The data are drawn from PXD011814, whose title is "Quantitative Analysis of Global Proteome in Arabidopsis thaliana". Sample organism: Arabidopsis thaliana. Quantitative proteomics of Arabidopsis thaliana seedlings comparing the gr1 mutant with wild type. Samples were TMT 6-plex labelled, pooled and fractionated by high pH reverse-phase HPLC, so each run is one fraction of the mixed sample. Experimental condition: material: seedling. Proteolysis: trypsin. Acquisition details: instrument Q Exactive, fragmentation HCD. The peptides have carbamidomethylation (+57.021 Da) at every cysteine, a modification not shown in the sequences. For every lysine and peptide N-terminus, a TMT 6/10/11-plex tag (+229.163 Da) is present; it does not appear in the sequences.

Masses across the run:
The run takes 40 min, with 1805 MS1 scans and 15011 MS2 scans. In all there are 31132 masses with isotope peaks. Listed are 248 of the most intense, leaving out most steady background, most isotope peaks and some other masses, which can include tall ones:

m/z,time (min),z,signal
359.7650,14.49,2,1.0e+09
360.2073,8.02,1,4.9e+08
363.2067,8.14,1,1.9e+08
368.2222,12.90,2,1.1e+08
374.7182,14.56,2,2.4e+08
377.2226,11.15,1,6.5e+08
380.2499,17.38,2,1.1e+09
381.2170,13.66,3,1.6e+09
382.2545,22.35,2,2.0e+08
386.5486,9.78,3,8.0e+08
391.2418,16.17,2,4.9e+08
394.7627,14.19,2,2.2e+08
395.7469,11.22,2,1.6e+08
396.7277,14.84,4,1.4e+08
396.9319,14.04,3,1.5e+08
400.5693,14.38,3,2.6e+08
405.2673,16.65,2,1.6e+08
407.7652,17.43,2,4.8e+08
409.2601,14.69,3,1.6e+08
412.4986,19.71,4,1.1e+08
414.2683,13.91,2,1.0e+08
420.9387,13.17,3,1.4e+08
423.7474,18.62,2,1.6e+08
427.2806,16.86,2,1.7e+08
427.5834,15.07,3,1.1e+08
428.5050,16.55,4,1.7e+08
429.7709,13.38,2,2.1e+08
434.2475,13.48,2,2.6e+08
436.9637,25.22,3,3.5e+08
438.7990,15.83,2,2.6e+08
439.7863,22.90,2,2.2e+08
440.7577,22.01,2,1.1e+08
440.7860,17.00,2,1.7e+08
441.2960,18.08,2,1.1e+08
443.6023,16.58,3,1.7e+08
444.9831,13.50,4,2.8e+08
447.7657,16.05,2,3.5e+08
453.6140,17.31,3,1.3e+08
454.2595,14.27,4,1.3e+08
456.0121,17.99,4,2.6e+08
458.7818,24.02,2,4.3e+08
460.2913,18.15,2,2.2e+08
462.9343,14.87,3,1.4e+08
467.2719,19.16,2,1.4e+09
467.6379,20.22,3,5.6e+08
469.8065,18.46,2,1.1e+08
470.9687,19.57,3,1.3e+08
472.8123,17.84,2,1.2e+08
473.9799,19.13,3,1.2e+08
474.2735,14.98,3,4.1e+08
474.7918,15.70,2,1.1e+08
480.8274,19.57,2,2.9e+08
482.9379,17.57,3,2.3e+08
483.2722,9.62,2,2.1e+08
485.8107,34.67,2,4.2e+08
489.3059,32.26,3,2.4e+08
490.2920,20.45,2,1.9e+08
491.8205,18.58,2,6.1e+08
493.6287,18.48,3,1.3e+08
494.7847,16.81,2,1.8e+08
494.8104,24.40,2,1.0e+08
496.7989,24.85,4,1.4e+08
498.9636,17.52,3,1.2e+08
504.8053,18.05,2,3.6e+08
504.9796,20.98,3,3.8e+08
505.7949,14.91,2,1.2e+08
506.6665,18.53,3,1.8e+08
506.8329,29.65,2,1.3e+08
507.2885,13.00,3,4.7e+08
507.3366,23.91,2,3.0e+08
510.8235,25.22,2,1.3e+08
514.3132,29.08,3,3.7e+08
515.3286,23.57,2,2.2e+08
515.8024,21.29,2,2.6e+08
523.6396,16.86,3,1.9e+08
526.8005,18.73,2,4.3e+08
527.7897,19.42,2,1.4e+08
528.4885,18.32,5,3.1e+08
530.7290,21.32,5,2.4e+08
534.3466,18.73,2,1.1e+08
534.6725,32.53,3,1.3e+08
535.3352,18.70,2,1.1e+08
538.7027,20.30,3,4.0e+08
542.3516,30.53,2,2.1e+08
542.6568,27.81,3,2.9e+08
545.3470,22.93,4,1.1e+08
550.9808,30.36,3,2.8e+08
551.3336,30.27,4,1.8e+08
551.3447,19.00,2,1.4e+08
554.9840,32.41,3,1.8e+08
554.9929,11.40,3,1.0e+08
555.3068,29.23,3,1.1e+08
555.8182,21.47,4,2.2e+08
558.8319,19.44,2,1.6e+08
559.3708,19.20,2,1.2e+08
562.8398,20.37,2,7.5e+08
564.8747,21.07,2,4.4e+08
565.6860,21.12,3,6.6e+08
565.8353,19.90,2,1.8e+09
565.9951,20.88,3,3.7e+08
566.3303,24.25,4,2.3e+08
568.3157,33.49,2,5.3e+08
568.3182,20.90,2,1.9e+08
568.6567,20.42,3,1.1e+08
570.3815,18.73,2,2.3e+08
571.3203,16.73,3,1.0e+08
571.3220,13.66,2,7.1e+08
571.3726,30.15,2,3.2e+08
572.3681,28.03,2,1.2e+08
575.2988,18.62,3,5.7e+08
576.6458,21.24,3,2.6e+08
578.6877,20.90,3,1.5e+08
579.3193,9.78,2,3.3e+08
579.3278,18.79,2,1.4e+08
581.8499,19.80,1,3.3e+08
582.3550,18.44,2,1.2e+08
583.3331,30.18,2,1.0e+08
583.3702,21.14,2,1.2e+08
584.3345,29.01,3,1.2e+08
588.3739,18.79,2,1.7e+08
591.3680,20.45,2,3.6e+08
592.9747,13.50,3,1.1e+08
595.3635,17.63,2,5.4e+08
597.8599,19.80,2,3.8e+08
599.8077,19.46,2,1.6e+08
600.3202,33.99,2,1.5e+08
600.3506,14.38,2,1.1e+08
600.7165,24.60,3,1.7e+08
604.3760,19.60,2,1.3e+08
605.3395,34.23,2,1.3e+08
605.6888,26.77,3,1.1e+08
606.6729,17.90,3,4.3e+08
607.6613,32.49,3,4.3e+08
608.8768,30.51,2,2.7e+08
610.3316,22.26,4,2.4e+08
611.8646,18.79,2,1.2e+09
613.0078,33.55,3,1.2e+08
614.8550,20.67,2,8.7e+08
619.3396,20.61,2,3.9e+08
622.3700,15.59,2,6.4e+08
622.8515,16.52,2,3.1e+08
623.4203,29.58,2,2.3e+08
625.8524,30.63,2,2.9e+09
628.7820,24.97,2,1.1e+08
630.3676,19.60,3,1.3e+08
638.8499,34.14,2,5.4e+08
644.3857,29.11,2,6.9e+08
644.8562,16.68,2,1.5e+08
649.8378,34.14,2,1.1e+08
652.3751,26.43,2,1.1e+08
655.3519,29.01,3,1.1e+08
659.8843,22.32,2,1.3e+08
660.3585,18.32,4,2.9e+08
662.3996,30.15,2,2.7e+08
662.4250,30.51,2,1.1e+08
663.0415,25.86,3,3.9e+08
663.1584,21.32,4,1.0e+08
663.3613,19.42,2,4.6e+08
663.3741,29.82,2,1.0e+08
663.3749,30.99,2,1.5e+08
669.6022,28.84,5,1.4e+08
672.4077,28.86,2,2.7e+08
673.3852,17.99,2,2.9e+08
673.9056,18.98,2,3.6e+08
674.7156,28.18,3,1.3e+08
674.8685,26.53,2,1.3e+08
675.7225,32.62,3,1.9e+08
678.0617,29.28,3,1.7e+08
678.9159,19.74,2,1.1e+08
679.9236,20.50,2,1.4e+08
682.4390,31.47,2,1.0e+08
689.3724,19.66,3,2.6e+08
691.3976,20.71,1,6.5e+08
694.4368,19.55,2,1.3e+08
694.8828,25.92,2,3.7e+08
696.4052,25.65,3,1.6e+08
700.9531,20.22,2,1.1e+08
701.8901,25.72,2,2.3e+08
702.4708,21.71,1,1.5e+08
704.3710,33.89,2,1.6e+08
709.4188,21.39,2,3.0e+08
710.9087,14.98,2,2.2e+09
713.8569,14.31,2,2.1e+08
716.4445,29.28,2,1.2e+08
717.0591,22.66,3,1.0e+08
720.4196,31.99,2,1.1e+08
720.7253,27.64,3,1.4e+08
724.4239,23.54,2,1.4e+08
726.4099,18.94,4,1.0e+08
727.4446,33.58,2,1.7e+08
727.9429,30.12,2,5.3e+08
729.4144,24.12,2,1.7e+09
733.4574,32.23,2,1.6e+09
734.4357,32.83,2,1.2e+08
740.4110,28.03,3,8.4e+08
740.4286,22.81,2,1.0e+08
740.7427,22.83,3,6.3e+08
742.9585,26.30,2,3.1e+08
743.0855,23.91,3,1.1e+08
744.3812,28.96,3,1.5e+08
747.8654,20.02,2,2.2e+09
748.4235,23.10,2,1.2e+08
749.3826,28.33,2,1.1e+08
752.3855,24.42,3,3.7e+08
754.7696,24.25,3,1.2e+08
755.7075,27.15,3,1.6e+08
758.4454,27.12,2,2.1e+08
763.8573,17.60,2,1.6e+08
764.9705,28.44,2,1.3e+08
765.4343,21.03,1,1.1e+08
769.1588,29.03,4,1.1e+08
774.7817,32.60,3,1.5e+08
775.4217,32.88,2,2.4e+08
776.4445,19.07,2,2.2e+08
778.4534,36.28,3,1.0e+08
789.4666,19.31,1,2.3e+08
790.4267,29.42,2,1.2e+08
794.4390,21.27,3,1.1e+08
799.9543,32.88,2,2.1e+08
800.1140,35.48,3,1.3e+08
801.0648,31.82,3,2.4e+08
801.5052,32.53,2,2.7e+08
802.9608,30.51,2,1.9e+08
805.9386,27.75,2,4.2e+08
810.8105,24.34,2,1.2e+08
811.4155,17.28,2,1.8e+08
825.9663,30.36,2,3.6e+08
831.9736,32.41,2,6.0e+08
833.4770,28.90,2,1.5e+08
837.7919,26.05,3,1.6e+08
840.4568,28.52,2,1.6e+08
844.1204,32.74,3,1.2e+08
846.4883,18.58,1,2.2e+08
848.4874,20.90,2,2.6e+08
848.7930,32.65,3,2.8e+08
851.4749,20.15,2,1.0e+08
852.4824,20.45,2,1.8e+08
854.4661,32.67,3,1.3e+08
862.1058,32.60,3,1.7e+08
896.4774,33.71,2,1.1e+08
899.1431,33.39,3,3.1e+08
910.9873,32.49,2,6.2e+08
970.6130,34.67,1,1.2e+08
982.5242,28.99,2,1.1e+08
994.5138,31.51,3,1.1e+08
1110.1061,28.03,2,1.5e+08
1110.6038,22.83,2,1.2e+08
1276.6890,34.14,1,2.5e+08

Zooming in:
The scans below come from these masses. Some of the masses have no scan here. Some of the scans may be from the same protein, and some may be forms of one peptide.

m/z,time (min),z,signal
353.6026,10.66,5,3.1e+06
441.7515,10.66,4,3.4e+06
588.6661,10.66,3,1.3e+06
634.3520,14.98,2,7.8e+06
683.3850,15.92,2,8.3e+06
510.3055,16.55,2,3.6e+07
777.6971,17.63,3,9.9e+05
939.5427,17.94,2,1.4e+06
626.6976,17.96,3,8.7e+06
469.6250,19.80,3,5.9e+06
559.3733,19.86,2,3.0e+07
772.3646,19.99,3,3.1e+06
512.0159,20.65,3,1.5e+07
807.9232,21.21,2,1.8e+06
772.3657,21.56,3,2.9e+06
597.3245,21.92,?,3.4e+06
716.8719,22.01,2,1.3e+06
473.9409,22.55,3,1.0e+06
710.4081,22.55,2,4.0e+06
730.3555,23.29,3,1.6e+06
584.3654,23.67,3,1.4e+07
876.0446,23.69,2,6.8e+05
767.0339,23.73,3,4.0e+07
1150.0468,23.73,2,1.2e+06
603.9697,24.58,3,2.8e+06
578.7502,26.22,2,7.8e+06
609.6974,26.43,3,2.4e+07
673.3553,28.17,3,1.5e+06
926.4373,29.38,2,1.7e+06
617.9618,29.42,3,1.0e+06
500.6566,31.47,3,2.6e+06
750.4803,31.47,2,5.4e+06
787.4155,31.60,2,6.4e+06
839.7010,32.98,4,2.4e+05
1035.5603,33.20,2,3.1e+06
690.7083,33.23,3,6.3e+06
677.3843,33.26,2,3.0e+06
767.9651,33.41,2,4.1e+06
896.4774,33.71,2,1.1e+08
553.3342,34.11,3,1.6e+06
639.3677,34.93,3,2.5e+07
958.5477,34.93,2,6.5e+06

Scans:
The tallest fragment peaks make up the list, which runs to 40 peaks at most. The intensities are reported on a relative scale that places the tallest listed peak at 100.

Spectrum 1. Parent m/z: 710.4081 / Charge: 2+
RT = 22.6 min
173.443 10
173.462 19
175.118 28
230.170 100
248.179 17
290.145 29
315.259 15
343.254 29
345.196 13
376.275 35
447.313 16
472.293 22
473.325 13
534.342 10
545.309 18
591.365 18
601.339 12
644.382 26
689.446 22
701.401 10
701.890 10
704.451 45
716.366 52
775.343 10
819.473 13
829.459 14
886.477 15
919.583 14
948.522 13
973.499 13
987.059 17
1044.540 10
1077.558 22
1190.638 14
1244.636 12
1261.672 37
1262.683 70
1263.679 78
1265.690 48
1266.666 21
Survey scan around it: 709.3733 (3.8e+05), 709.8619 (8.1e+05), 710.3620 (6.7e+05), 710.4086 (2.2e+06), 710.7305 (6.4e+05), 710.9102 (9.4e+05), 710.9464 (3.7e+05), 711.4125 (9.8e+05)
Hits:
1) LEEDLGSAK | very high
Peak labels: 230.170: cleaved tag | 315.259: a_1 | 343.254: b_1 | 376.275: y_1 | 447.313: y_2 | 472.293: b_2 | 534.342: y_3 | 591.365: y_4 | 601.339: b_3 | 701.401: p-H2O++ | 701.890: p-NH3++ | 704.451: y_5 | 716.366: b_4 | 819.473: y_6 | 829.459: b_5 | 886.477: b_6 | 948.522: y_7 | 973.499: b_7 | 1044.540: b_8 | 1077.558: y_8

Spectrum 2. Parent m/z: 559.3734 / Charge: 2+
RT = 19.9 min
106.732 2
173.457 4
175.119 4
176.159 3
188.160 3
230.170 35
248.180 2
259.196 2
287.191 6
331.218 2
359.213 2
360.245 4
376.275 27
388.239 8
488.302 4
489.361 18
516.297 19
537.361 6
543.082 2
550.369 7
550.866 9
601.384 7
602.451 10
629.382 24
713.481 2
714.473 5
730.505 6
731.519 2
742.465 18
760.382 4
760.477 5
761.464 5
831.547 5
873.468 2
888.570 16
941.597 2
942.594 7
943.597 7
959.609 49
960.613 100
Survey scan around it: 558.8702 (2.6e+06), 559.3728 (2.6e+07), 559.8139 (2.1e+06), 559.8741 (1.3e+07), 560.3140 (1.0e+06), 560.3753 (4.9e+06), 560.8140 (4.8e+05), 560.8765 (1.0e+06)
Hits:
1) TAGGILK | very low
2) TGAGILK | very low
These differ by one swap of neighbours.
Peak labels, assuming the first: 230.170: cleaved tag | 331.218: b_1 | 376.275: y_1 | 488.302: a_4 | 489.361: y_2 | 516.297: b_4 | 550.369: p-H2O++ | 550.866: p-H2O++ M+1 | 601.384: a_5 | 602.451: y_3 | 629.382: b_5 | 714.473: a_6 | 742.465: b_6

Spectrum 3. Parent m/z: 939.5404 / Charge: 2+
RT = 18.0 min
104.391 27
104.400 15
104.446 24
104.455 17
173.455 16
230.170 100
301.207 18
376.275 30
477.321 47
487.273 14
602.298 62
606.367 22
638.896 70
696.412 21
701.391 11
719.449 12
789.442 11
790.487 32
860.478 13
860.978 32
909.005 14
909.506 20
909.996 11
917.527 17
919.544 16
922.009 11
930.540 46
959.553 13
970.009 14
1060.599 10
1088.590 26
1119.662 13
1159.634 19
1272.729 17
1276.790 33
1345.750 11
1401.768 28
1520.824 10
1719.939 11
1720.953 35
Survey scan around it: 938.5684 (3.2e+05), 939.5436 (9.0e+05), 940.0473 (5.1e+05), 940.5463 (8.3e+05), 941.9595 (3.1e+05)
Hits:
1) AGEDKEALETK | very high
Peak labels: 230.170: cleaved tag | 301.207: b_1 | 376.275: y_1 | 477.321: y_2 | 487.273: b_3 | 602.298: b_4 | 606.367: y_3 | 638.896: y_7++ | 696.412: y_8++ | 701.391: b_9++ | 719.449: y_4 | 789.442: y_10++ | 790.487: y_5 | 919.544: y_6 | 930.540: p-H2O++ | 959.553: b_5 | 1060.599: a_6 | 1088.590: b_6 | 1159.634: b_7 | 1272.729: b_8 | 1276.790: y_7 | 1401.768: b_9

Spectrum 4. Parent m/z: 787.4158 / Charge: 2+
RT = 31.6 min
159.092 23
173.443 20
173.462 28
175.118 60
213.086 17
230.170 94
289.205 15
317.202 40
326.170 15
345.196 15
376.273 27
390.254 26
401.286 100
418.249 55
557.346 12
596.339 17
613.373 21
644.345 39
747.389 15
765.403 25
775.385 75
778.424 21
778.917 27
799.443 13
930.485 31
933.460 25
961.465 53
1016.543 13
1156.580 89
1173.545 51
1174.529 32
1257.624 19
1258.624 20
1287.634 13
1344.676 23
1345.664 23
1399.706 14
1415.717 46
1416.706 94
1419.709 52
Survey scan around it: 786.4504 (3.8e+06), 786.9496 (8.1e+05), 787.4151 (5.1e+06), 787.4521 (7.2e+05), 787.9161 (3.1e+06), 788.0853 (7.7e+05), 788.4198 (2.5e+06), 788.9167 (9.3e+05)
Hits:
1) STPEMWPDLIR | very high
Peak labels: 159.092: imm(W) | 175.118: y_1 | 213.086: internal PD | 230.170: cleaved tag | 289.205: a_1 | 317.202: b_1 | 326.170: internal PDL | 390.254: a_2 | 401.286: y_3 | 418.249: b_2 | 596.339: y_5-NH3 | 644.345: b_4 | 747.389: a_5 | 775.385: b_5 | 799.443: y_6 | 930.485: y_7 | 961.465: b_6 | 1156.580: y_9 | 1173.545: b_8 | 1257.624: y_10 | 1258.624: y_10 M+1 | 1399.706: b_10

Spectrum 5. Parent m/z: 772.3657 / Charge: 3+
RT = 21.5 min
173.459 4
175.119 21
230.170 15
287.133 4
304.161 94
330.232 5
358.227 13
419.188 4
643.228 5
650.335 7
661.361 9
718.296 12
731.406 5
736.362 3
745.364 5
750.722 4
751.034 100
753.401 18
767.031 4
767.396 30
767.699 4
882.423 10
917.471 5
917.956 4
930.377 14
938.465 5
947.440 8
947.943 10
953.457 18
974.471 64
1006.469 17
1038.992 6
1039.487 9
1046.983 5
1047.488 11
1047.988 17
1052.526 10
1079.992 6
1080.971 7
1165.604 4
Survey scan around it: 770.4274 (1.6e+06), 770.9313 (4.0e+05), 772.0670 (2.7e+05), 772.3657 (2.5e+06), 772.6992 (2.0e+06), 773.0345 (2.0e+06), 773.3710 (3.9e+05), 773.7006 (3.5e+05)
Hits:
1) QYETMAVLRPDM[+15.9949]SEDER | very high
Peak labels: 175.119: y_1 | 230.170: cleaved tag | 287.133: y_2-NH3 | 304.161: y_2 | 330.232: a_1 | 358.227: b_1 | 419.188: y_3 | 650.335: b_3 | 661.361: b_9++ | 718.296: y_6-CH4SO | 751.034: p-CH4SO+++ | 767.396: b_11++ | 882.423: b_5 | 930.377: y_8-CH4SO | 953.457: b_6 | 1006.469: b_15++ | 1052.526: b_7 | 1165.604: b_8

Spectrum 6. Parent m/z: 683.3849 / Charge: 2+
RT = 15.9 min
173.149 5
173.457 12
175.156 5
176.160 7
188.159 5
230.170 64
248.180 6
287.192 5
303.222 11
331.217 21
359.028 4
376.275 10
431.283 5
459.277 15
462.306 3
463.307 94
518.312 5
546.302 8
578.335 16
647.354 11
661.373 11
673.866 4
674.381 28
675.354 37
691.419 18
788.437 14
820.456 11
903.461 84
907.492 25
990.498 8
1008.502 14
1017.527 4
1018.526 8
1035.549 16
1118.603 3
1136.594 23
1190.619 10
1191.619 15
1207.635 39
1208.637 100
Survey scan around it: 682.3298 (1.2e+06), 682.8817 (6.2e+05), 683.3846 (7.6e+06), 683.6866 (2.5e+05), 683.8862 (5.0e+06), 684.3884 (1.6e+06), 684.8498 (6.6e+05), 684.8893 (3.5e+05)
Hits:
1) TQSELDSK | very high
Peak labels: 230.170: cleaved tag | 303.222: a_1 | 331.217: b_1 | 376.275: y_1 | 431.283: a_2 | 459.277: b_2 | 463.307: y_2 | 518.312: a_3 | 546.302: b_3 | 578.335: y_3 | 647.354: a_4 | 674.381: p-H2O++ | 675.354: b_4 | 691.419: y_4 | 788.437: b_5 | 820.456: y_5 | 903.461: b_6 | 907.492: y_6 | 990.498: b_7 | 1018.526: y_7-NH3 | 1035.549: y_7

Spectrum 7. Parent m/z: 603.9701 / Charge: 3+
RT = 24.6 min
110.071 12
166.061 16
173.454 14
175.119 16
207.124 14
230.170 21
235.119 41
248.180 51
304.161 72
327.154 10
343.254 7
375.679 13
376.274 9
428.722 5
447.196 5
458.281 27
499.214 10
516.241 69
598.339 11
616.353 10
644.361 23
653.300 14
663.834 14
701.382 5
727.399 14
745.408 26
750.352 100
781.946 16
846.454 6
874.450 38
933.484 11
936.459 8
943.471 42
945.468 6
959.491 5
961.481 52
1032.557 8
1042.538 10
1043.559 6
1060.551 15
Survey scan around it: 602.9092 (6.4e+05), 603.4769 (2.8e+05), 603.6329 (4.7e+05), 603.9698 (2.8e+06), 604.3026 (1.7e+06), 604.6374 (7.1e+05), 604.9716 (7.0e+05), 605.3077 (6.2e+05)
Hits:
1) LDWTESVPHPDER | very high
Peak labels: 110.071: imm(H) | 175.119: y_1 | 207.124: internal PH-CO | 230.170: cleaved tag | 235.119: internal PH | 304.161: y_2 | 327.154: y_5++ | 343.254: b_1 | 375.679: y_6++ | 447.196: internal PHPD | 458.281: b_2 | 499.214: y_4-NH3 | 516.241: y_4 | 644.361: b_3 | 653.300: y_5 | 727.399: b_4-H2O | 745.408: b_4 | 750.352: y_6 | 846.454: a_5 | 874.450: b_5 | 933.484: a_6 | 936.459: y_8 | 943.471: b_6-H2O | 961.481: b_6 | 1032.557: a_7 | 1042.538: b_7-H2O | 1060.551: b_7

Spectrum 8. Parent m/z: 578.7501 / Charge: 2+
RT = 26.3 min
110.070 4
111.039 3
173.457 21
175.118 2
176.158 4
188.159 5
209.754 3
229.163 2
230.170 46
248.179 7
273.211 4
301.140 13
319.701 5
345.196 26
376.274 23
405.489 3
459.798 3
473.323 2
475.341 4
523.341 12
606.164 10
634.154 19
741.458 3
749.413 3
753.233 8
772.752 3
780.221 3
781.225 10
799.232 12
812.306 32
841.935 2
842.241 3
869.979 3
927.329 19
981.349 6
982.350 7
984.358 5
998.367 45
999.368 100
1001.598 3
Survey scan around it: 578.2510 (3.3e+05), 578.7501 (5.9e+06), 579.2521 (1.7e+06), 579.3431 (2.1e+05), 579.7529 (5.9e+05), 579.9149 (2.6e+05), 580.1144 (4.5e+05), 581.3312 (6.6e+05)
Hits: not identified

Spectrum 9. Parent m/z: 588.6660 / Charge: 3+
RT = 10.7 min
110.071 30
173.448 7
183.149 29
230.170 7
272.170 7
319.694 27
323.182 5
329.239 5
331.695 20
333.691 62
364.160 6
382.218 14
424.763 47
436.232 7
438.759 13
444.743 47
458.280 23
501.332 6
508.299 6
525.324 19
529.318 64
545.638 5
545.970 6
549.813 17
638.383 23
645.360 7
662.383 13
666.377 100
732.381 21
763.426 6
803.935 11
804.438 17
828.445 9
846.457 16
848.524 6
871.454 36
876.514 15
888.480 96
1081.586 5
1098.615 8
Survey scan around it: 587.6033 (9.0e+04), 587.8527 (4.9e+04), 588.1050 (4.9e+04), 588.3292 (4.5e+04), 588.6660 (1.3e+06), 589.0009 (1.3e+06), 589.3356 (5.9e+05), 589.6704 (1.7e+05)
Hits:
1) VEAHPIPEHPRPR | very high
Peak labels: 110.071: imm(H) | 230.170: cleaved tag | 272.170: y_2 | 323.182: y_5-NH3++ | 329.239: b_1 | 331.695: y_5++ | 333.691: b_4++ | 364.160: internal PEH | 382.218: b_5++ | 436.232: y_7-NH3++ | 438.759: b_6++ | 444.743: y_7++ | 458.280: b_2 | 508.299: y_4-NH3 | 525.324: y_4 | 529.318: b_3 | 549.813: y_9++ | 638.383: a_4 | 645.360: y_5-NH3 | 662.383: y_5 | 666.377: b_4 | 763.426: b_5 | 871.454: y_7-NH3 | 876.514: b_6 | 888.480: y_7 | 1081.586: y_9-NH3 | 1098.615: y_9

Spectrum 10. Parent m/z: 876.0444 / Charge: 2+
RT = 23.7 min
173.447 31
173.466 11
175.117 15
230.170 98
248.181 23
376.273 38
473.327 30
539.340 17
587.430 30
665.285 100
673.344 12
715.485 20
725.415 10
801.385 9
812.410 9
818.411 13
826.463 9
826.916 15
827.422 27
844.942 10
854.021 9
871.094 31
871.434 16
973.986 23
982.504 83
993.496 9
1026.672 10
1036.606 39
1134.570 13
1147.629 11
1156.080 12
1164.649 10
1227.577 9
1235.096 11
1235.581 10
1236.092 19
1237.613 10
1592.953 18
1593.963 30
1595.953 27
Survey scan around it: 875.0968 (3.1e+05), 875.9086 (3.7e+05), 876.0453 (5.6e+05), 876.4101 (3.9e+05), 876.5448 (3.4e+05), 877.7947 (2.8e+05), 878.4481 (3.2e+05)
Hits:
1) KQPLTWYK | very high
Peak labels: 230.170: cleaved tag | 376.273: y_1 | 539.340: y_2 | 587.430: b_1 | 715.485: b_2 | 725.415: y_3 | 826.463: y_4 | 1026.672: b_5 | 1036.606: y_6 | 1147.629: y_7-NH3 | 1164.649: y_7

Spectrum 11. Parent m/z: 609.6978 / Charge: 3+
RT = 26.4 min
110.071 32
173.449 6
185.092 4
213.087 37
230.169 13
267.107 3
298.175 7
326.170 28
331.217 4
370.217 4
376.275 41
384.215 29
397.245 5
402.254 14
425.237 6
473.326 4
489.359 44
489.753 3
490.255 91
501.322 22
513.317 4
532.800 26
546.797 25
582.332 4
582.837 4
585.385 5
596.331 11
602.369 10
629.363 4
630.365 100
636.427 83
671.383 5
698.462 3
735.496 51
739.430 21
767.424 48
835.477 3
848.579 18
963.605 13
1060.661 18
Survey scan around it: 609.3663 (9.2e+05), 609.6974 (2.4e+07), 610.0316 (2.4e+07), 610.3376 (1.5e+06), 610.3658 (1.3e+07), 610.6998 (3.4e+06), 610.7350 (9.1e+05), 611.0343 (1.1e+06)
Hits:
1) TAVEHPDIVFLK | very high
Peak labels: 110.071: imm(H) | 185.092: internal PD-CO | 213.087: internal PD | 230.169: cleaved tag | 267.107: internal EH | 326.170: internal PDI | 331.217: b_1 | 376.275: y_1 | 384.215: b_5++ | 402.254: b_2 | 425.237: internal PDIV | 473.326: a_3 | 489.359: y_2 | 490.255: b_7++ | 501.322: b_3 | 546.797: b_8++ | 596.331: b_9++ | 602.369: a_4 | 630.365: b_4 | 636.427: y_3 | 735.496: y_4 | 739.430: a_5 | 767.424: b_5 | 848.579: y_5 | 963.605: y_6 | 1060.661: y_7

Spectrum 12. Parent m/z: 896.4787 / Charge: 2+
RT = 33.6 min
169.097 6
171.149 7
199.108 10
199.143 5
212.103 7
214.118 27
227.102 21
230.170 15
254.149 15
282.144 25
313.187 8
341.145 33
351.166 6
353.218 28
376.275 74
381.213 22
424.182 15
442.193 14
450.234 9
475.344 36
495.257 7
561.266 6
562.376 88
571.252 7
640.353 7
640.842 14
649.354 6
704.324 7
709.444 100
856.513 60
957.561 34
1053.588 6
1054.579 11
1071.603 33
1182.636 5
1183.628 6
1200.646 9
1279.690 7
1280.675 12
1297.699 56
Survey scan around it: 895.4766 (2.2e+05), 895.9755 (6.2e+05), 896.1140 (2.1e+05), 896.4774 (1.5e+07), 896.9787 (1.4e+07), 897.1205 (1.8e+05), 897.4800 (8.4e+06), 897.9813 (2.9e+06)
Hits: no peptide assigned

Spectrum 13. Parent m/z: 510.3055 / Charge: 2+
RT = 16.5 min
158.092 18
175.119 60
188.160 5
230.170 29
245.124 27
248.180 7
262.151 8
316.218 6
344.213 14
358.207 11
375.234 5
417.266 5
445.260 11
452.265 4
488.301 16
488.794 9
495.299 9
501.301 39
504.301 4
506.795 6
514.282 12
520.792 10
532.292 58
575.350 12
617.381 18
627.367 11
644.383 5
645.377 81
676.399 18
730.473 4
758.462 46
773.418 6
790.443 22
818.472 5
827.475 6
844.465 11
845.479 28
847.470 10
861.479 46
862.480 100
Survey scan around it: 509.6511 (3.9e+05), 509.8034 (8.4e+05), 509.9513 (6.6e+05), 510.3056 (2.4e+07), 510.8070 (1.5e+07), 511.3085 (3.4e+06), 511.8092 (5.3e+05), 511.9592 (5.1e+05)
Hits:
1) NTSILSR | very high
Peak labels: 158.092: y_1-NH3 | 175.119: y_1 | 230.170: cleaved tag | 245.124: y_2-NH3 | 262.151: y_2 | 316.218: a_1 | 344.213: b_1 | 358.207: y_3-NH3 | 375.234: y_3 | 417.266: a_2 | 445.260: b_2 | 501.301: p-H2O++ | 504.301: a_3 | 514.282: b_3-H2O | 532.292: b_3 | 575.350: y_5 | 617.381: a_4 | 627.367: b_4-H2O | 645.377: b_4 | 676.399: y_6 | 758.462: b_5 | 827.475: b_6-H2O

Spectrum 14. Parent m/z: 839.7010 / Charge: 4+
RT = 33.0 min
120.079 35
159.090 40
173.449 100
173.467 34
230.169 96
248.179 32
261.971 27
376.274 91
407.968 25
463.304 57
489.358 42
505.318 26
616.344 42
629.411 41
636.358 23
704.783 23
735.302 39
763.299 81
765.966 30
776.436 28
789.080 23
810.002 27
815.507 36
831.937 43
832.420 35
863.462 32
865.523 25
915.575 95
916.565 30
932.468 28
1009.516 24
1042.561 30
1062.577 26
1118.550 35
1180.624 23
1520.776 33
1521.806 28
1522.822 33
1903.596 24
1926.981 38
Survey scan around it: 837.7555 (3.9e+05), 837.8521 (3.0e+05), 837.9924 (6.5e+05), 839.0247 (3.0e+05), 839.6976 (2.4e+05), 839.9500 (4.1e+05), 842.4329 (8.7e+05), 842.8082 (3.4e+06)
Hits: unidentified

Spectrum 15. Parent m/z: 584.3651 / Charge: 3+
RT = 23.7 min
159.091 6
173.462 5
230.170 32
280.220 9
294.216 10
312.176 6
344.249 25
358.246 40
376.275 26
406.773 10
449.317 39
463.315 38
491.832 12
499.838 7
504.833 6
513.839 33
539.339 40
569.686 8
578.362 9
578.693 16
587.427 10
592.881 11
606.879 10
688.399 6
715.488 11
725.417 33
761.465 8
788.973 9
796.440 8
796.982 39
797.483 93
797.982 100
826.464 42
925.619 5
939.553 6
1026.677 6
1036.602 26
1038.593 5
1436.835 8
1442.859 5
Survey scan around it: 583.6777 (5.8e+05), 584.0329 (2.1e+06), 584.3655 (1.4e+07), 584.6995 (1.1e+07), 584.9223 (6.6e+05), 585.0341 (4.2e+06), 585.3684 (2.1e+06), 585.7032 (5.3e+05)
Same neutral mass as scan 10, in a different charge state and at about the same time. Recurring here: that scan's b_1, b_2, b_5, y_1, y_2, y_3, y_4 and y_6.
Hits:
1) KQPLTWYK | very high
Peak labels: 159.091: imm(W) | 230.170: cleaved tag | 294.216: b_1++ | 358.246: b_2++ | 376.275: y_1 | 406.773: b_3++ | 463.315: b_4++ | 504.833: b_5-H2O++ | 513.839: b_5++ | 539.339: y_2 | 578.362: p-H2O+++ | 578.693: p-NH3+++ | 587.427: b_1 | 606.879: b_6++ | 715.488: b_2 | 725.417: y_3 | 826.464: y_4 | 925.619: b_4 | 939.553: y_5 | 1026.677: b_5 | 1036.602: y_6

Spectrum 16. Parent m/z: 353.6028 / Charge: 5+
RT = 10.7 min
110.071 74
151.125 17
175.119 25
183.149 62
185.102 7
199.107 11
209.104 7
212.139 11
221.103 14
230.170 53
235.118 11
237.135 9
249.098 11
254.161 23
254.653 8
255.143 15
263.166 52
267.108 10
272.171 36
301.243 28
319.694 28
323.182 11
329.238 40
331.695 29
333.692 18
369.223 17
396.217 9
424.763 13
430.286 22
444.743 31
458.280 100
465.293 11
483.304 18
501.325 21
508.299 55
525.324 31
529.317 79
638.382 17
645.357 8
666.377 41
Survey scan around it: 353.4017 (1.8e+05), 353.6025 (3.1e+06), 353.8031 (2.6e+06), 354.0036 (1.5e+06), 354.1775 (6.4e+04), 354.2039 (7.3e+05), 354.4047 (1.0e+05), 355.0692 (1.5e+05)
Same neutral mass as scan 9, in a different charge state and at about the same time. The peaks in common include scan 9's b_2, b_3, b_4, b_4++, y_2, y_4, y_5++ and y_7++.
Hits:
1) VEAHPIPEHPRPR | very high
Peak labels: 110.071: imm(H) | 175.119: y_1 | 209.104: internal AH | 230.170: cleaved tag | 235.118: internal HP | 249.098: internal EH-H2O | 254.161: y_2-H2O | 254.653: y_4-NH3++ | 255.143: y_2-NH3 | 263.166: y_4++ | 267.108: internal EH | 272.171: y_2 | 301.243: a_1 | 323.182: y_5-NH3++ | 329.238: b_1 | 331.695: y_5++ | 333.692: b_4++ | 396.217: y_6++ | 430.286: a_2 | 444.743: y_7++ | 458.280: b_2 | 501.325: a_3 | 508.299: y_4-NH3 | 525.324: y_4 | 529.317: b_3 | 638.382: a_4 | 645.357: y_5-NH3 | 666.377: b_4

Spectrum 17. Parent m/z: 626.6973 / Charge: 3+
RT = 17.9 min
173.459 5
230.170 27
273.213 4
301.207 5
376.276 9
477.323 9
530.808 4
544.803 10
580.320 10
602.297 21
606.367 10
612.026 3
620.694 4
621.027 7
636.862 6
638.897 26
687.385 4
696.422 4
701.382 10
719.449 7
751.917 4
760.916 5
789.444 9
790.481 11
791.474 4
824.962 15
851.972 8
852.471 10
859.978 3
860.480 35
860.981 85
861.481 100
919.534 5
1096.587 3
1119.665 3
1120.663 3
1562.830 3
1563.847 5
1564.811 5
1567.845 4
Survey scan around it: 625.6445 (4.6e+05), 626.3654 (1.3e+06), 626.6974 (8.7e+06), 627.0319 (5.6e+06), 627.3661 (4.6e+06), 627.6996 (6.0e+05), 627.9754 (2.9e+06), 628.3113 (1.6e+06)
The same neutral mass as scan 3, in a different charge state and at about the same time. The peaks in common include scan 3's y_1, y_2, y_3, y_4, y_5, y_6, y_7++ and y_10++.
Hits:
1) AGEDKEALETK | very high
Peak labels: 230.170: cleaved tag | 273.213: a_1 | 301.207: b_1 | 376.276: y_1 | 477.323: y_2 | 544.803: b_6++ | 580.320: b_7++ | 602.297: b_4 | 606.367: y_3 | 620.694: p-H2O+++ | 621.027: p-NH3+++ | 636.862: b_8++ | 638.897: y_7++ | 701.382: b_9++ | 719.449: y_4 | 789.444: y_10++ | 790.481: y_5 | 919.534: y_6

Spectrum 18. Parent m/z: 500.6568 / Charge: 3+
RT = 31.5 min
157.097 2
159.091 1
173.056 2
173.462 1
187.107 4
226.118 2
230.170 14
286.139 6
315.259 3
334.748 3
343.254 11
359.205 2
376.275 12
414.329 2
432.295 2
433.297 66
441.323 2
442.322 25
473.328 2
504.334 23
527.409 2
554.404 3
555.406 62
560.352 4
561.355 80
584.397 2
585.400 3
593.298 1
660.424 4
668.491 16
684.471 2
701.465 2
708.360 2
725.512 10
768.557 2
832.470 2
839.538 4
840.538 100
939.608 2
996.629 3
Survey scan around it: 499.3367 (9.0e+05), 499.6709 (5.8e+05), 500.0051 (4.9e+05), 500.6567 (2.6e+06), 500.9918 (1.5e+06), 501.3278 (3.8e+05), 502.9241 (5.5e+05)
Hits:
1) LVLLGDVGAGK | very high
Peak labels: 157.097: internal VG | 173.056: internal GD | 230.170: cleaved tag | 286.139: internal LGD | 315.259: a_1 | 343.254: b_1 | 376.275: y_1 | 414.329: a_2 | 433.297: y_2 | 442.322: b_2 | 504.334: y_3 | 527.409: a_3 | 555.406: b_3 | 561.355: y_4 | 660.424: y_5 | 668.491: b_4 | 725.512: b_5 | 832.470: y_7 | 840.538: b_6 | 939.608: b_7 | 996.629: b_8

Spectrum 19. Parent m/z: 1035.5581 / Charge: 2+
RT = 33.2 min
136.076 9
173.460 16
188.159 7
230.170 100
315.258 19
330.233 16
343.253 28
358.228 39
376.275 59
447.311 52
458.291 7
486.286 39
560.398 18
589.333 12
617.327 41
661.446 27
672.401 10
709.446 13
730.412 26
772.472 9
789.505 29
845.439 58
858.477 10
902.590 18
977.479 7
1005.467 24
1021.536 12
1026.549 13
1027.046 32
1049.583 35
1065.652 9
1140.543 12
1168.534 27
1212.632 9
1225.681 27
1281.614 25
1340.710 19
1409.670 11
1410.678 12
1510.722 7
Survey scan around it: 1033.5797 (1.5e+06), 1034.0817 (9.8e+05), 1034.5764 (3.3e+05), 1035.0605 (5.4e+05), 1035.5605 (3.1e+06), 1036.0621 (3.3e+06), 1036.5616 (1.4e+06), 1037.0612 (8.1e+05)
Hits:
1) QQMIDCYIQTLAK | very high
Peak labels: 136.076: imm(Y) | 230.170: cleaved tag | 330.233: a_1 | 358.228: b_1 | 376.275: y_1 | 447.311: y_2 | 458.291: a_2 | 486.286: b_2 | 560.398: y_3 | 589.333: a_3 | 617.327: b_3 | 661.446: y_4 | 730.412: b_4 | 772.472: y_5-NH3 | 789.505: y_5 | 845.439: b_5 | 902.590: y_6 | 977.479: a_6 | 1005.467: b_6 | 1026.549: p-H2O++ | 1027.046: p-NH3++ | 1065.652: y_7 | 1140.543: a_7 | 1168.534: b_7 | 1225.681: y_8 | 1281.614: b_8 | 1340.710: y_9 | 1409.670: b_9 | 1410.678: b_9 M+1 | 1510.722: b_10

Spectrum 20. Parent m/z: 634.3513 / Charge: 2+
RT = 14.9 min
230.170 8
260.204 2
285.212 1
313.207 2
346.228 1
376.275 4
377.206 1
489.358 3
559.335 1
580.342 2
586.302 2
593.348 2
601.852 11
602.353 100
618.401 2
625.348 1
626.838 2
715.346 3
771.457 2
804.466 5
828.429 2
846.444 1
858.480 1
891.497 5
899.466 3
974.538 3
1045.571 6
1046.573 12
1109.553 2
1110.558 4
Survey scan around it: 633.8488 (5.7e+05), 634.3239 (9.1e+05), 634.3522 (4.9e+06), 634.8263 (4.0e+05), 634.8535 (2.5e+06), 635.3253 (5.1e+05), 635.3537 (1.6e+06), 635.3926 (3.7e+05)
Hits:
1) M[+15.9949]SGEELK | high
Peak labels: 230.170: cleaved tag | 376.275: y_1 | 377.206: b_1 | 489.358: y_2 | 586.302: b_4-CH4SO | 602.353: p-CH4SO++ | 618.401: y_3 | 625.348: p-H2O++ | 715.346: b_5-CH4SO | 804.466: y_5 | 828.429: b_6-CH4SO | 891.497: y_6

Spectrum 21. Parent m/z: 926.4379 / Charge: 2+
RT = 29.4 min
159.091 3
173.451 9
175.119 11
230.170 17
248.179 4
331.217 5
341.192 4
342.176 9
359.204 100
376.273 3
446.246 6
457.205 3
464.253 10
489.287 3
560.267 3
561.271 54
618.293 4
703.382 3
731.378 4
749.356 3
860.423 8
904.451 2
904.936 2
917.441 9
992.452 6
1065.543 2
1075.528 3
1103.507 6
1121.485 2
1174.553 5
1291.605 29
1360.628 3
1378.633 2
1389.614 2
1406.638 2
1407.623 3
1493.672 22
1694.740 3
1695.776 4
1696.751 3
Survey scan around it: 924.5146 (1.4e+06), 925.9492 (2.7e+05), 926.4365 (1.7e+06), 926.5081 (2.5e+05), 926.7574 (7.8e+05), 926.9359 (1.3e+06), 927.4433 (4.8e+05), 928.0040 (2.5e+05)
Hits:
1) ESN[+0.9840]GIEGWAGFDPSR | very high
Peak labels: 159.091: imm(W) | 175.119: y_1 | 230.170: cleaved tag | 331.217: a_1 | 341.192: y_3-H2O | 342.176: y_3-NH3 | 359.204: y_3 | 446.246: b_2 | 457.205: y_4-NH3 | 561.271: b_3 | 618.293: b_4 | 703.382: a_5 | 731.378: b_5 | 749.356: y_7 | 860.423: b_6 | 917.441: b_7 | 992.452: y_9 | 1075.528: a_8 | 1103.507: b_8 | 1121.485: y_10 | 1174.553: b_9 | 1291.605: y_12 | 1360.628: b_11-H2O | 1378.633: b_11 | 1389.614: y_13-NH3 | 1406.638: y_13 | 1493.672: b_12

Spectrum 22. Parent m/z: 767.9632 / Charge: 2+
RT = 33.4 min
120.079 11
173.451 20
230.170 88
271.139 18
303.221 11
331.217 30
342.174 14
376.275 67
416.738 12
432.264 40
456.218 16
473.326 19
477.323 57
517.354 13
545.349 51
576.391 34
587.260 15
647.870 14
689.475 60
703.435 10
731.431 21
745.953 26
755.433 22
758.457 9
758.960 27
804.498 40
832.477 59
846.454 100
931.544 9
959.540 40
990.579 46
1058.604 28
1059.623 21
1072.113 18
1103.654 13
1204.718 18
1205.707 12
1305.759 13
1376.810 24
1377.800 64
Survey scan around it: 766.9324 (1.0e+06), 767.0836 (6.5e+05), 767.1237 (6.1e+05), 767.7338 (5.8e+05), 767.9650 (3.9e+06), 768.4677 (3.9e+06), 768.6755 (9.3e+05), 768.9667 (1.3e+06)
Hits:
1) TTLWDIVTK | very high
Peak labels: 230.170: cleaved tag | 303.221: a_1 | 331.217: b_1 | 376.275: y_1 | 432.264: b_2 | 477.323: y_2 | 517.354: a_3 | 545.349: b_3 | 576.391: y_3 | 689.475: y_4 | 703.435: a_4 | 731.431: b_4 | 758.960: p-H2O++ | 804.498: y_5 | 846.454: b_5 | 931.544: a_6 | 959.540: b_6 | 990.579: y_6 | 1058.604: b_7 | 1103.654: y_7 | 1204.718: y_8

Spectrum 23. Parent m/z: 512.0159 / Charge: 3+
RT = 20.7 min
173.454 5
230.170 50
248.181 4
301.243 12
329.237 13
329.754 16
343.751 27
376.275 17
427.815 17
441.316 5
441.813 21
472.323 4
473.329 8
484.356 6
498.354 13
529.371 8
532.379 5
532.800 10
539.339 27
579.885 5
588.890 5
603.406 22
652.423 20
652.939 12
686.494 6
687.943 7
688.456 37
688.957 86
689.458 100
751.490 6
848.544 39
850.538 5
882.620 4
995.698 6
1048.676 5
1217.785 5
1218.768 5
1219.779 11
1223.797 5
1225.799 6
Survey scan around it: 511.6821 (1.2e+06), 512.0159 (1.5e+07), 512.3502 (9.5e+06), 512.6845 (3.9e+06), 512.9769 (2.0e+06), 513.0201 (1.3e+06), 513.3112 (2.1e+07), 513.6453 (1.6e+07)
Hits:
1) VKPVIYK | very high
Peak labels: 230.170: cleaved tag | 301.243: a_1 | 329.237: b_1 | 343.751: b_2++ | 376.275: y_1 | 441.813: b_4++ | 498.354: b_5++ | 539.339: y_2 | 579.885: b_6++ | 603.406: y_6++ | 652.423: y_3 | 686.494: b_2 | 751.490: y_4 | 848.544: y_5 | 882.620: b_4 | 995.698: b_5

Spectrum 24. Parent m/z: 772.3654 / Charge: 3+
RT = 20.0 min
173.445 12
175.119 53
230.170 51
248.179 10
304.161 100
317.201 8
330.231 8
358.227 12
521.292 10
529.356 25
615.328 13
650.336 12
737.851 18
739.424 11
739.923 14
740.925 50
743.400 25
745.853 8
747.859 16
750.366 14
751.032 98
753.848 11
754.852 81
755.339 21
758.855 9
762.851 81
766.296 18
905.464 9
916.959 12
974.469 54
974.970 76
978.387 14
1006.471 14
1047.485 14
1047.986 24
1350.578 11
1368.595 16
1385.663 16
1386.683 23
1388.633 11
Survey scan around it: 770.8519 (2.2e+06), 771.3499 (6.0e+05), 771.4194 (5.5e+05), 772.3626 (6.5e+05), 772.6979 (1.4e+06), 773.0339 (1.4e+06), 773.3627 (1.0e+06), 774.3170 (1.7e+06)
Same precursor as scan 5. A modification may sit on another residue here, which would move the fragments between the two sites. The peaks in common include scan 5's b_1, b_3, b_15++, y_1 and y_2.
Hits:
1) QYETM[+15.9949]AVLRPDMSEDER | high
Peak labels: 175.119: y_1 | 230.170: cleaved tag | 304.161: y_2 | 330.231: a_1 | 358.227: b_1 | 521.292: b_2 | 650.336: b_3 | 751.032: p-CH4SO+++ | 766.296: y_6 | 978.387: y_8 | 1006.471: b_15++

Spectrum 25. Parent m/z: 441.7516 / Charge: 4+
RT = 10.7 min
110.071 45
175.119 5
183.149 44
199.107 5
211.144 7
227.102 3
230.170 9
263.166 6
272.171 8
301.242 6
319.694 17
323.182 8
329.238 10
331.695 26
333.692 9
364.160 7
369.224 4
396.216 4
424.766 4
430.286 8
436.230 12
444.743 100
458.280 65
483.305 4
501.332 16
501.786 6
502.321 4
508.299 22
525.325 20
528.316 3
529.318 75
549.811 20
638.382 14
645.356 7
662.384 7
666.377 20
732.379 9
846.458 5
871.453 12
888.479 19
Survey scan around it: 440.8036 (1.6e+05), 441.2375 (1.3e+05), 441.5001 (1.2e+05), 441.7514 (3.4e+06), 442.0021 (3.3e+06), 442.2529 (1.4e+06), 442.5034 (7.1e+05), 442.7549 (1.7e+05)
The same neutral mass as scan 16, at another charge and at about the same time. The peaks in common include that scan's b_4++, y_1, y_2, y_4, y_4++, y_5++, y_6++ and y_7++.
Hits:
1) VEAHPIPEHPRPR | very high
Peak labels: 110.071: imm(H) | 175.119: y_1 | 183.149: internal PI-CO | 199.107: internal PE-CO | 211.144: internal PI | 227.102: internal PE | 230.170: cleaved tag | 263.166: y_4++ | 272.171: y_2 | 301.242: a_1 | 323.182: y_5-NH3++ | 329.238: b_1 | 331.695: y_5++ | 333.692: b_4++ | 364.160: internal PEH | 396.216: y_6++ | 430.286: a_2 | 436.230: y_7-NH3++ | 444.743: y_7++ | 458.280: b_2 | 508.299: y_4-NH3 | 525.325: y_4 | 529.318: b_3 | 549.811: y_9++ | 638.382: a_4 | 645.356: y_5-NH3 | 662.384: y_5 | 666.377: b_4 | 871.453: y_7-NH3 | 888.479: y_7

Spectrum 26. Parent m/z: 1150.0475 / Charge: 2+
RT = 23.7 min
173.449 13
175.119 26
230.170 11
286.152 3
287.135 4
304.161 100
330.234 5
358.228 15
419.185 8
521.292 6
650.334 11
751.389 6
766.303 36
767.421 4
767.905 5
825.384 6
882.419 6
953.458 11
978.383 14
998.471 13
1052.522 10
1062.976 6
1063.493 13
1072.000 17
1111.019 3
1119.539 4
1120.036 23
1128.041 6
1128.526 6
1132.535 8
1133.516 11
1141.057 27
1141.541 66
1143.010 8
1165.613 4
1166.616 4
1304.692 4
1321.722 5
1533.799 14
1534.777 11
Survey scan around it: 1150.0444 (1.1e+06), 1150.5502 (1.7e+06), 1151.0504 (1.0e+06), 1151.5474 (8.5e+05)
Compared with scan 24, this peptide measures about 15.99 Da lighter. Recurring here: that scan's b_1, b_2, b_3, y_1, y_2, y_6 and y_8. Shifted by that mass, divided by the ion's charge: scan 24's b_15++ to 998.471.
Hits:
1) QYETMAVLRPDMSEDER | very high
Peak labels: 175.119: y_1 | 230.170: cleaved tag | 286.152: y_2-H2O | 287.135: y_2-NH3 | 304.161: y_2 | 330.234: a_1 | 358.228: b_1 | 419.185: y_3 | 521.292: b_2 | 650.334: b_3 | 751.389: b_4 | 766.303: y_6 | 825.384: y_14++ | 882.419: b_5 | 953.458: b_6 | 978.383: y_8 | 998.471: b_15++ | 1052.522: b_7 | 1141.541: p-NH3++ | 1165.613: b_8 | 1166.616: b_8 M+1 | 1304.692: b_9-NH3 | 1321.722: b_9 | 1533.799: b_11

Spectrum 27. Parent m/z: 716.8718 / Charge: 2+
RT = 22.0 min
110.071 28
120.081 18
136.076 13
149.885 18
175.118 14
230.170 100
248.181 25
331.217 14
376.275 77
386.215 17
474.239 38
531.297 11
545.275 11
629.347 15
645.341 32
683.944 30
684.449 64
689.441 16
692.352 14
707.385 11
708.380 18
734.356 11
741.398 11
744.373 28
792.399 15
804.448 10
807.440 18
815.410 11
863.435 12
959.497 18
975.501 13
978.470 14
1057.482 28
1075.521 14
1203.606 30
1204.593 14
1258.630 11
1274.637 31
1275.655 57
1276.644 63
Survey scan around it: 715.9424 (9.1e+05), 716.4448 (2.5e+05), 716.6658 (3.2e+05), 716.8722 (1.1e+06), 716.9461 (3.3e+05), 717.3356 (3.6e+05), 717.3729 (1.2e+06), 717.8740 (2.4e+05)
Hits:
1) EN[+0.9840]AFSYDK | high
Peak labels: 120.081: imm(F) | 136.076: imm(Y) | 230.170: cleaved tag | 331.217: a_1 | 376.275: y_1 | 474.239: b_2 | 545.275: b_3 | 692.352: b_4 | 741.398: y_4 | 959.497: y_6 | 1057.482: b_7

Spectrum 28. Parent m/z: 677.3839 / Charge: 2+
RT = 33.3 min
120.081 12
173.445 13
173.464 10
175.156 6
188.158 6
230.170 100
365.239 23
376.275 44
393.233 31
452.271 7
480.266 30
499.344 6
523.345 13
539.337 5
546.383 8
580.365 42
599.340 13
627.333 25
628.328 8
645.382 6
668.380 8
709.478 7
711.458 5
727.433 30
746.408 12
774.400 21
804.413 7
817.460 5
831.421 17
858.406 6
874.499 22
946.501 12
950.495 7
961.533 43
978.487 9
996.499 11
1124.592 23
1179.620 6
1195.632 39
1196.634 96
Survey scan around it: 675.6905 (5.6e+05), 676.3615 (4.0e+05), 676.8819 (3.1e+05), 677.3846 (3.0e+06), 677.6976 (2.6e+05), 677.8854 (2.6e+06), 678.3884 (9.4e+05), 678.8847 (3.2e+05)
Hits:
1) YSFFGFK | very high
Peak labels: 120.081: imm(F) | 230.170: cleaved tag | 365.239: a_1 | 376.275: y_1 | 393.233: b_1 | 452.271: a_2 | 480.266: b_2 | 523.345: y_2 | 580.365: y_3 | 599.340: a_3 | 627.333: b_3 | 668.380: p-H2O++ | 727.433: y_4 | 746.408: a_4 | 774.400: b_4 | 831.421: b_5 | 874.499: y_5 | 950.495: a_6 | 961.533: y_6 | 978.487: b_6

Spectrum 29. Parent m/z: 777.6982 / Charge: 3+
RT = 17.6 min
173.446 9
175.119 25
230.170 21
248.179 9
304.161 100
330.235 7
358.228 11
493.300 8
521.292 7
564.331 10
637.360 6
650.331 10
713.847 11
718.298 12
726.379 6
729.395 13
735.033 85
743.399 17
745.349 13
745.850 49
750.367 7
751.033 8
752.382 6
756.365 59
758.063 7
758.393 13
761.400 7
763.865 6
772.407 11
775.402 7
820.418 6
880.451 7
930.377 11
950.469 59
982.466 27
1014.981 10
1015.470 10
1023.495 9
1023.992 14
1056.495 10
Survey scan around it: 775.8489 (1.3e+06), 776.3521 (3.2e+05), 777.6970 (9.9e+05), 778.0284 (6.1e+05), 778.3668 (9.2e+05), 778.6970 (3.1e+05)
Compared with scan 5, the neutral mass is about 16.00 Da heavier. The peaks in common include that scan's b_1, b_3, y_1 and y_2. Shifted by that mass, divided by the ion's charge: scan 5's b_11++ to 775.402.
Hits:
1) QYETM[+15.9949]AVLRPDM[+15.9949]SEDER | high
Peak labels: 175.119: y_1 | 230.170: cleaved tag | 304.161: y_2 | 330.235: a_1 | 358.228: b_1 | 493.300: a_2 | 521.292: b_2 | 650.331: b_3 | 718.298: y_6-CH4SO | 756.365: p-CH4SO+++ | 775.402: b_11++ | 930.377: y_8-CH4SO

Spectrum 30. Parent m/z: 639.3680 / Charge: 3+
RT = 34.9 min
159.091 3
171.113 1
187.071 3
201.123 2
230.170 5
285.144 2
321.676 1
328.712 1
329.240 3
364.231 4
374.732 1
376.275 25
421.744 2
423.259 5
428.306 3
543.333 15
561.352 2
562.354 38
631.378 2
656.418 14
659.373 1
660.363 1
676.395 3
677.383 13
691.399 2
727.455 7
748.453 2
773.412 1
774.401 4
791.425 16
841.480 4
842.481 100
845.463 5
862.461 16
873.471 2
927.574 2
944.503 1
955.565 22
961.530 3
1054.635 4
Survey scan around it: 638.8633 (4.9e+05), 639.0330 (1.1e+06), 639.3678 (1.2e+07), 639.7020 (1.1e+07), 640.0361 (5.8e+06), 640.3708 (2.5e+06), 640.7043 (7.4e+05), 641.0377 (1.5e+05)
Hits:
1) VVDLADIVANNWK as its M+1 isotope | high
Peak labels: 159.091: imm(W) | 171.113: internal VA | 187.071: internal AD | 230.170: cleaved tag | 329.240: b_1 | 376.275: y_1 | 428.306: b_2 | 543.333: b_3 | 562.354: y_2 | 656.418: b_4 | 659.373: y_3-NH3 | 676.395: y_3 | 727.455: b_5 | 773.412: y_4-NH3 | 842.481: b_6 | 927.574: a_7 | 955.565: b_7 | 1054.635: b_8

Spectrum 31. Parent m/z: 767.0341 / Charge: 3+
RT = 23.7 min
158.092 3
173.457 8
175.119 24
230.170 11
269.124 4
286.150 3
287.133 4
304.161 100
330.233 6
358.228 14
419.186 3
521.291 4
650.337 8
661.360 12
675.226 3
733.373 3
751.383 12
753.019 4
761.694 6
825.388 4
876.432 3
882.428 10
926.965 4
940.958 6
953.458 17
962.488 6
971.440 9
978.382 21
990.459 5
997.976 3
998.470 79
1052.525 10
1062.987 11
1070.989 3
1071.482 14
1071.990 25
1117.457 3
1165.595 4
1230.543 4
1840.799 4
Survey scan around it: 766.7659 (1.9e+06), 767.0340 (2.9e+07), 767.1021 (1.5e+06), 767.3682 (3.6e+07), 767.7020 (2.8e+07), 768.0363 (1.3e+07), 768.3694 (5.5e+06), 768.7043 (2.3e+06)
The same neutral mass as scan 26, in a different charge state and at about the same time. Shared peaks include that scan's b_6, b_7, b_15++, y_1, y_2, y_3, y_8 and y_14++.
Hits:
1) QYETMAVLRPDMSEDER | very high
Peak labels: 158.092: y_1-NH3 | 175.119: y_1 | 230.170: cleaved tag | 286.150: y_2-H2O | 287.133: y_2-NH3 | 304.161: y_2 | 330.233: a_1 | 358.228: b_1 | 419.186: y_3 | 521.291: b_2 | 650.337: b_3 | 661.360: b_9++ | 675.226: internal PDMSED | 733.373: b_4-H2O | 751.383: b_4 | 825.388: y_14++ | 876.432: b_13++ | 882.428: b_5 | 940.958: b_14++ | 953.458: b_6 | 971.440: y_16++ | 978.382: y_8 | 998.470: b_15++ | 1052.525: b_7 | 1062.987: b_16++ | 1117.457: y_9-NH3 | 1230.543: y_10-NH3

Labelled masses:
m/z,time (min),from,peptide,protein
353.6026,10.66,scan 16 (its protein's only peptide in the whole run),VEAHPIPEHPRPR,CHLP (rests on one peptide)
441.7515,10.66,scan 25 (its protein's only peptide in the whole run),VEAHPIPEHPRPR,CHLP (rests on one peptide)
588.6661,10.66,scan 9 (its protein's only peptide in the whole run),VEAHPIPEHPRPR,CHLP (rests on one peptide)
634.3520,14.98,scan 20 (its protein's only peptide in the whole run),M[+15.9949]SGEELK,PPD5 (rests on one peptide)
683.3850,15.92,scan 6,TQSELDSK,MFP1
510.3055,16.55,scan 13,NTSILSR,MFP1
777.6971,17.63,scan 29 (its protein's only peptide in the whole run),QYETM[+15.9949]AVLRPDM[+15.9949]SEDER,RPS6 (rests on one peptide)
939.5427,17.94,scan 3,AGEDKEALETK,MFP1
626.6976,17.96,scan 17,AGEDKEALETK,MFP1
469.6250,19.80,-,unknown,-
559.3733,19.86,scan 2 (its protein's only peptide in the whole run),TAGGILK (only a guess),"RH22, if the peptide is right (rests on one peptide)"
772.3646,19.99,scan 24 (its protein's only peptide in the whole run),QYETM[+15.9949]AVLRPDMSEDER,RPS6 (rests on one peptide)
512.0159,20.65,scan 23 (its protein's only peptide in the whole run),VKPVIYK,Enoyl reductase (ER) domain-containing protein (A0A178V300) (rests on one peptide)
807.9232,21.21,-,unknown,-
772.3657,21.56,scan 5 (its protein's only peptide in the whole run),QYETMAVLRPDM[+15.9949]SEDER,RPS6 (rests on one peptide)
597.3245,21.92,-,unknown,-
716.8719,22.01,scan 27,EN[+0.9840]AFSYDK,CYP97B3
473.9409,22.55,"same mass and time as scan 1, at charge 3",LEEDLGSAK,MFP1
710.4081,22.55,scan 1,LEEDLGSAK,MFP1
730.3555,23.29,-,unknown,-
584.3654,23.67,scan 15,KQPLTWYK,BGAL1 (or a close relative)
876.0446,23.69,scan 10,KQPLTWYK,BGAL1 (or a close relative)
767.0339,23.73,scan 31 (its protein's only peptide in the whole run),QYETMAVLRPDMSEDER,RPS6 (rests on one peptide)
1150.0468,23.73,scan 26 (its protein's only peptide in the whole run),QYETMAVLRPDMSEDER,RPS6 (rests on one peptide)
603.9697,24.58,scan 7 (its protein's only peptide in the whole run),LDWTESVPHPDER,VSR1 (rests on one peptide)
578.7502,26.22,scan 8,unknown,-
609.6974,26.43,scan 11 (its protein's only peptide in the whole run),TAVEHPDIVFLK,At4g29670 (rests on one peptide)
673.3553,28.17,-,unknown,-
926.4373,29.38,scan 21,ESN[+0.9840]GIEGWAGFDPSR,CYP97B3
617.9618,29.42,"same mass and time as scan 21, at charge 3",ESN[+0.9840]GIEGWAGFDPSR,CYP97B3
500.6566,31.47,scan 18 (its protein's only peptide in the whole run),LVLLGDVGAGK,RABF2B (or a close relative) (rests on one peptide)
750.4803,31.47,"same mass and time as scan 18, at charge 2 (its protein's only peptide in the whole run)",LVLLGDVGAGK,RABF2B (or a close relative) (rests on one peptide)
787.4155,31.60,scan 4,STPEMWPDLIR,BGAL1
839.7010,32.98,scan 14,unknown,-
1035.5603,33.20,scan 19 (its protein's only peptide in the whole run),QQMIDCYIQTLAK,MORF2 (rests on one peptide)
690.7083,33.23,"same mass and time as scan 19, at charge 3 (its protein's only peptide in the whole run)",QQMIDCYIQTLAK,MORF2 (rests on one peptide)
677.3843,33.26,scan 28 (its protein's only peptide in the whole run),YSFFGFK,PAS2 (rests on one peptide)
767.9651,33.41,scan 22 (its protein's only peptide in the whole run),TTLWDIVTK,ENT1 (rests on one peptide)
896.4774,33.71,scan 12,unknown,-
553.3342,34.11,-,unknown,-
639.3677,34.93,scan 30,VVDLADIVANNWK as its M+1 isotope,GAPA1 (or a close relative)
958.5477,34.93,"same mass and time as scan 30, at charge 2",VVDLADIVANNWK as its M+1 isotope,GAPA1 (or a close relative)

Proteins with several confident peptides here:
- Scans 1, 3, 6, 13 and 17: 4 peptides of MAR-binding filament-like protein 1 (MFP1, Q9LW85). These scans cover residues 246-256, 330-337, 607-613 and 674-682 of its 726 residues.
- Scans 4, 10 and 15: 2 peptides of Beta-galactosidase 1 (BGAL1, Q9SCW1). These scans cover residues 60-70 and 623-630 of its 847 residues. 1 of the peptides could also come from a close relative.
- Scans 21 and 27: 2 peptides of Cytochrome P450 97B3, chloroplastic (CYP97B3, O23365). These scans cover residues 138-145 and 485-499 of its 580 residues.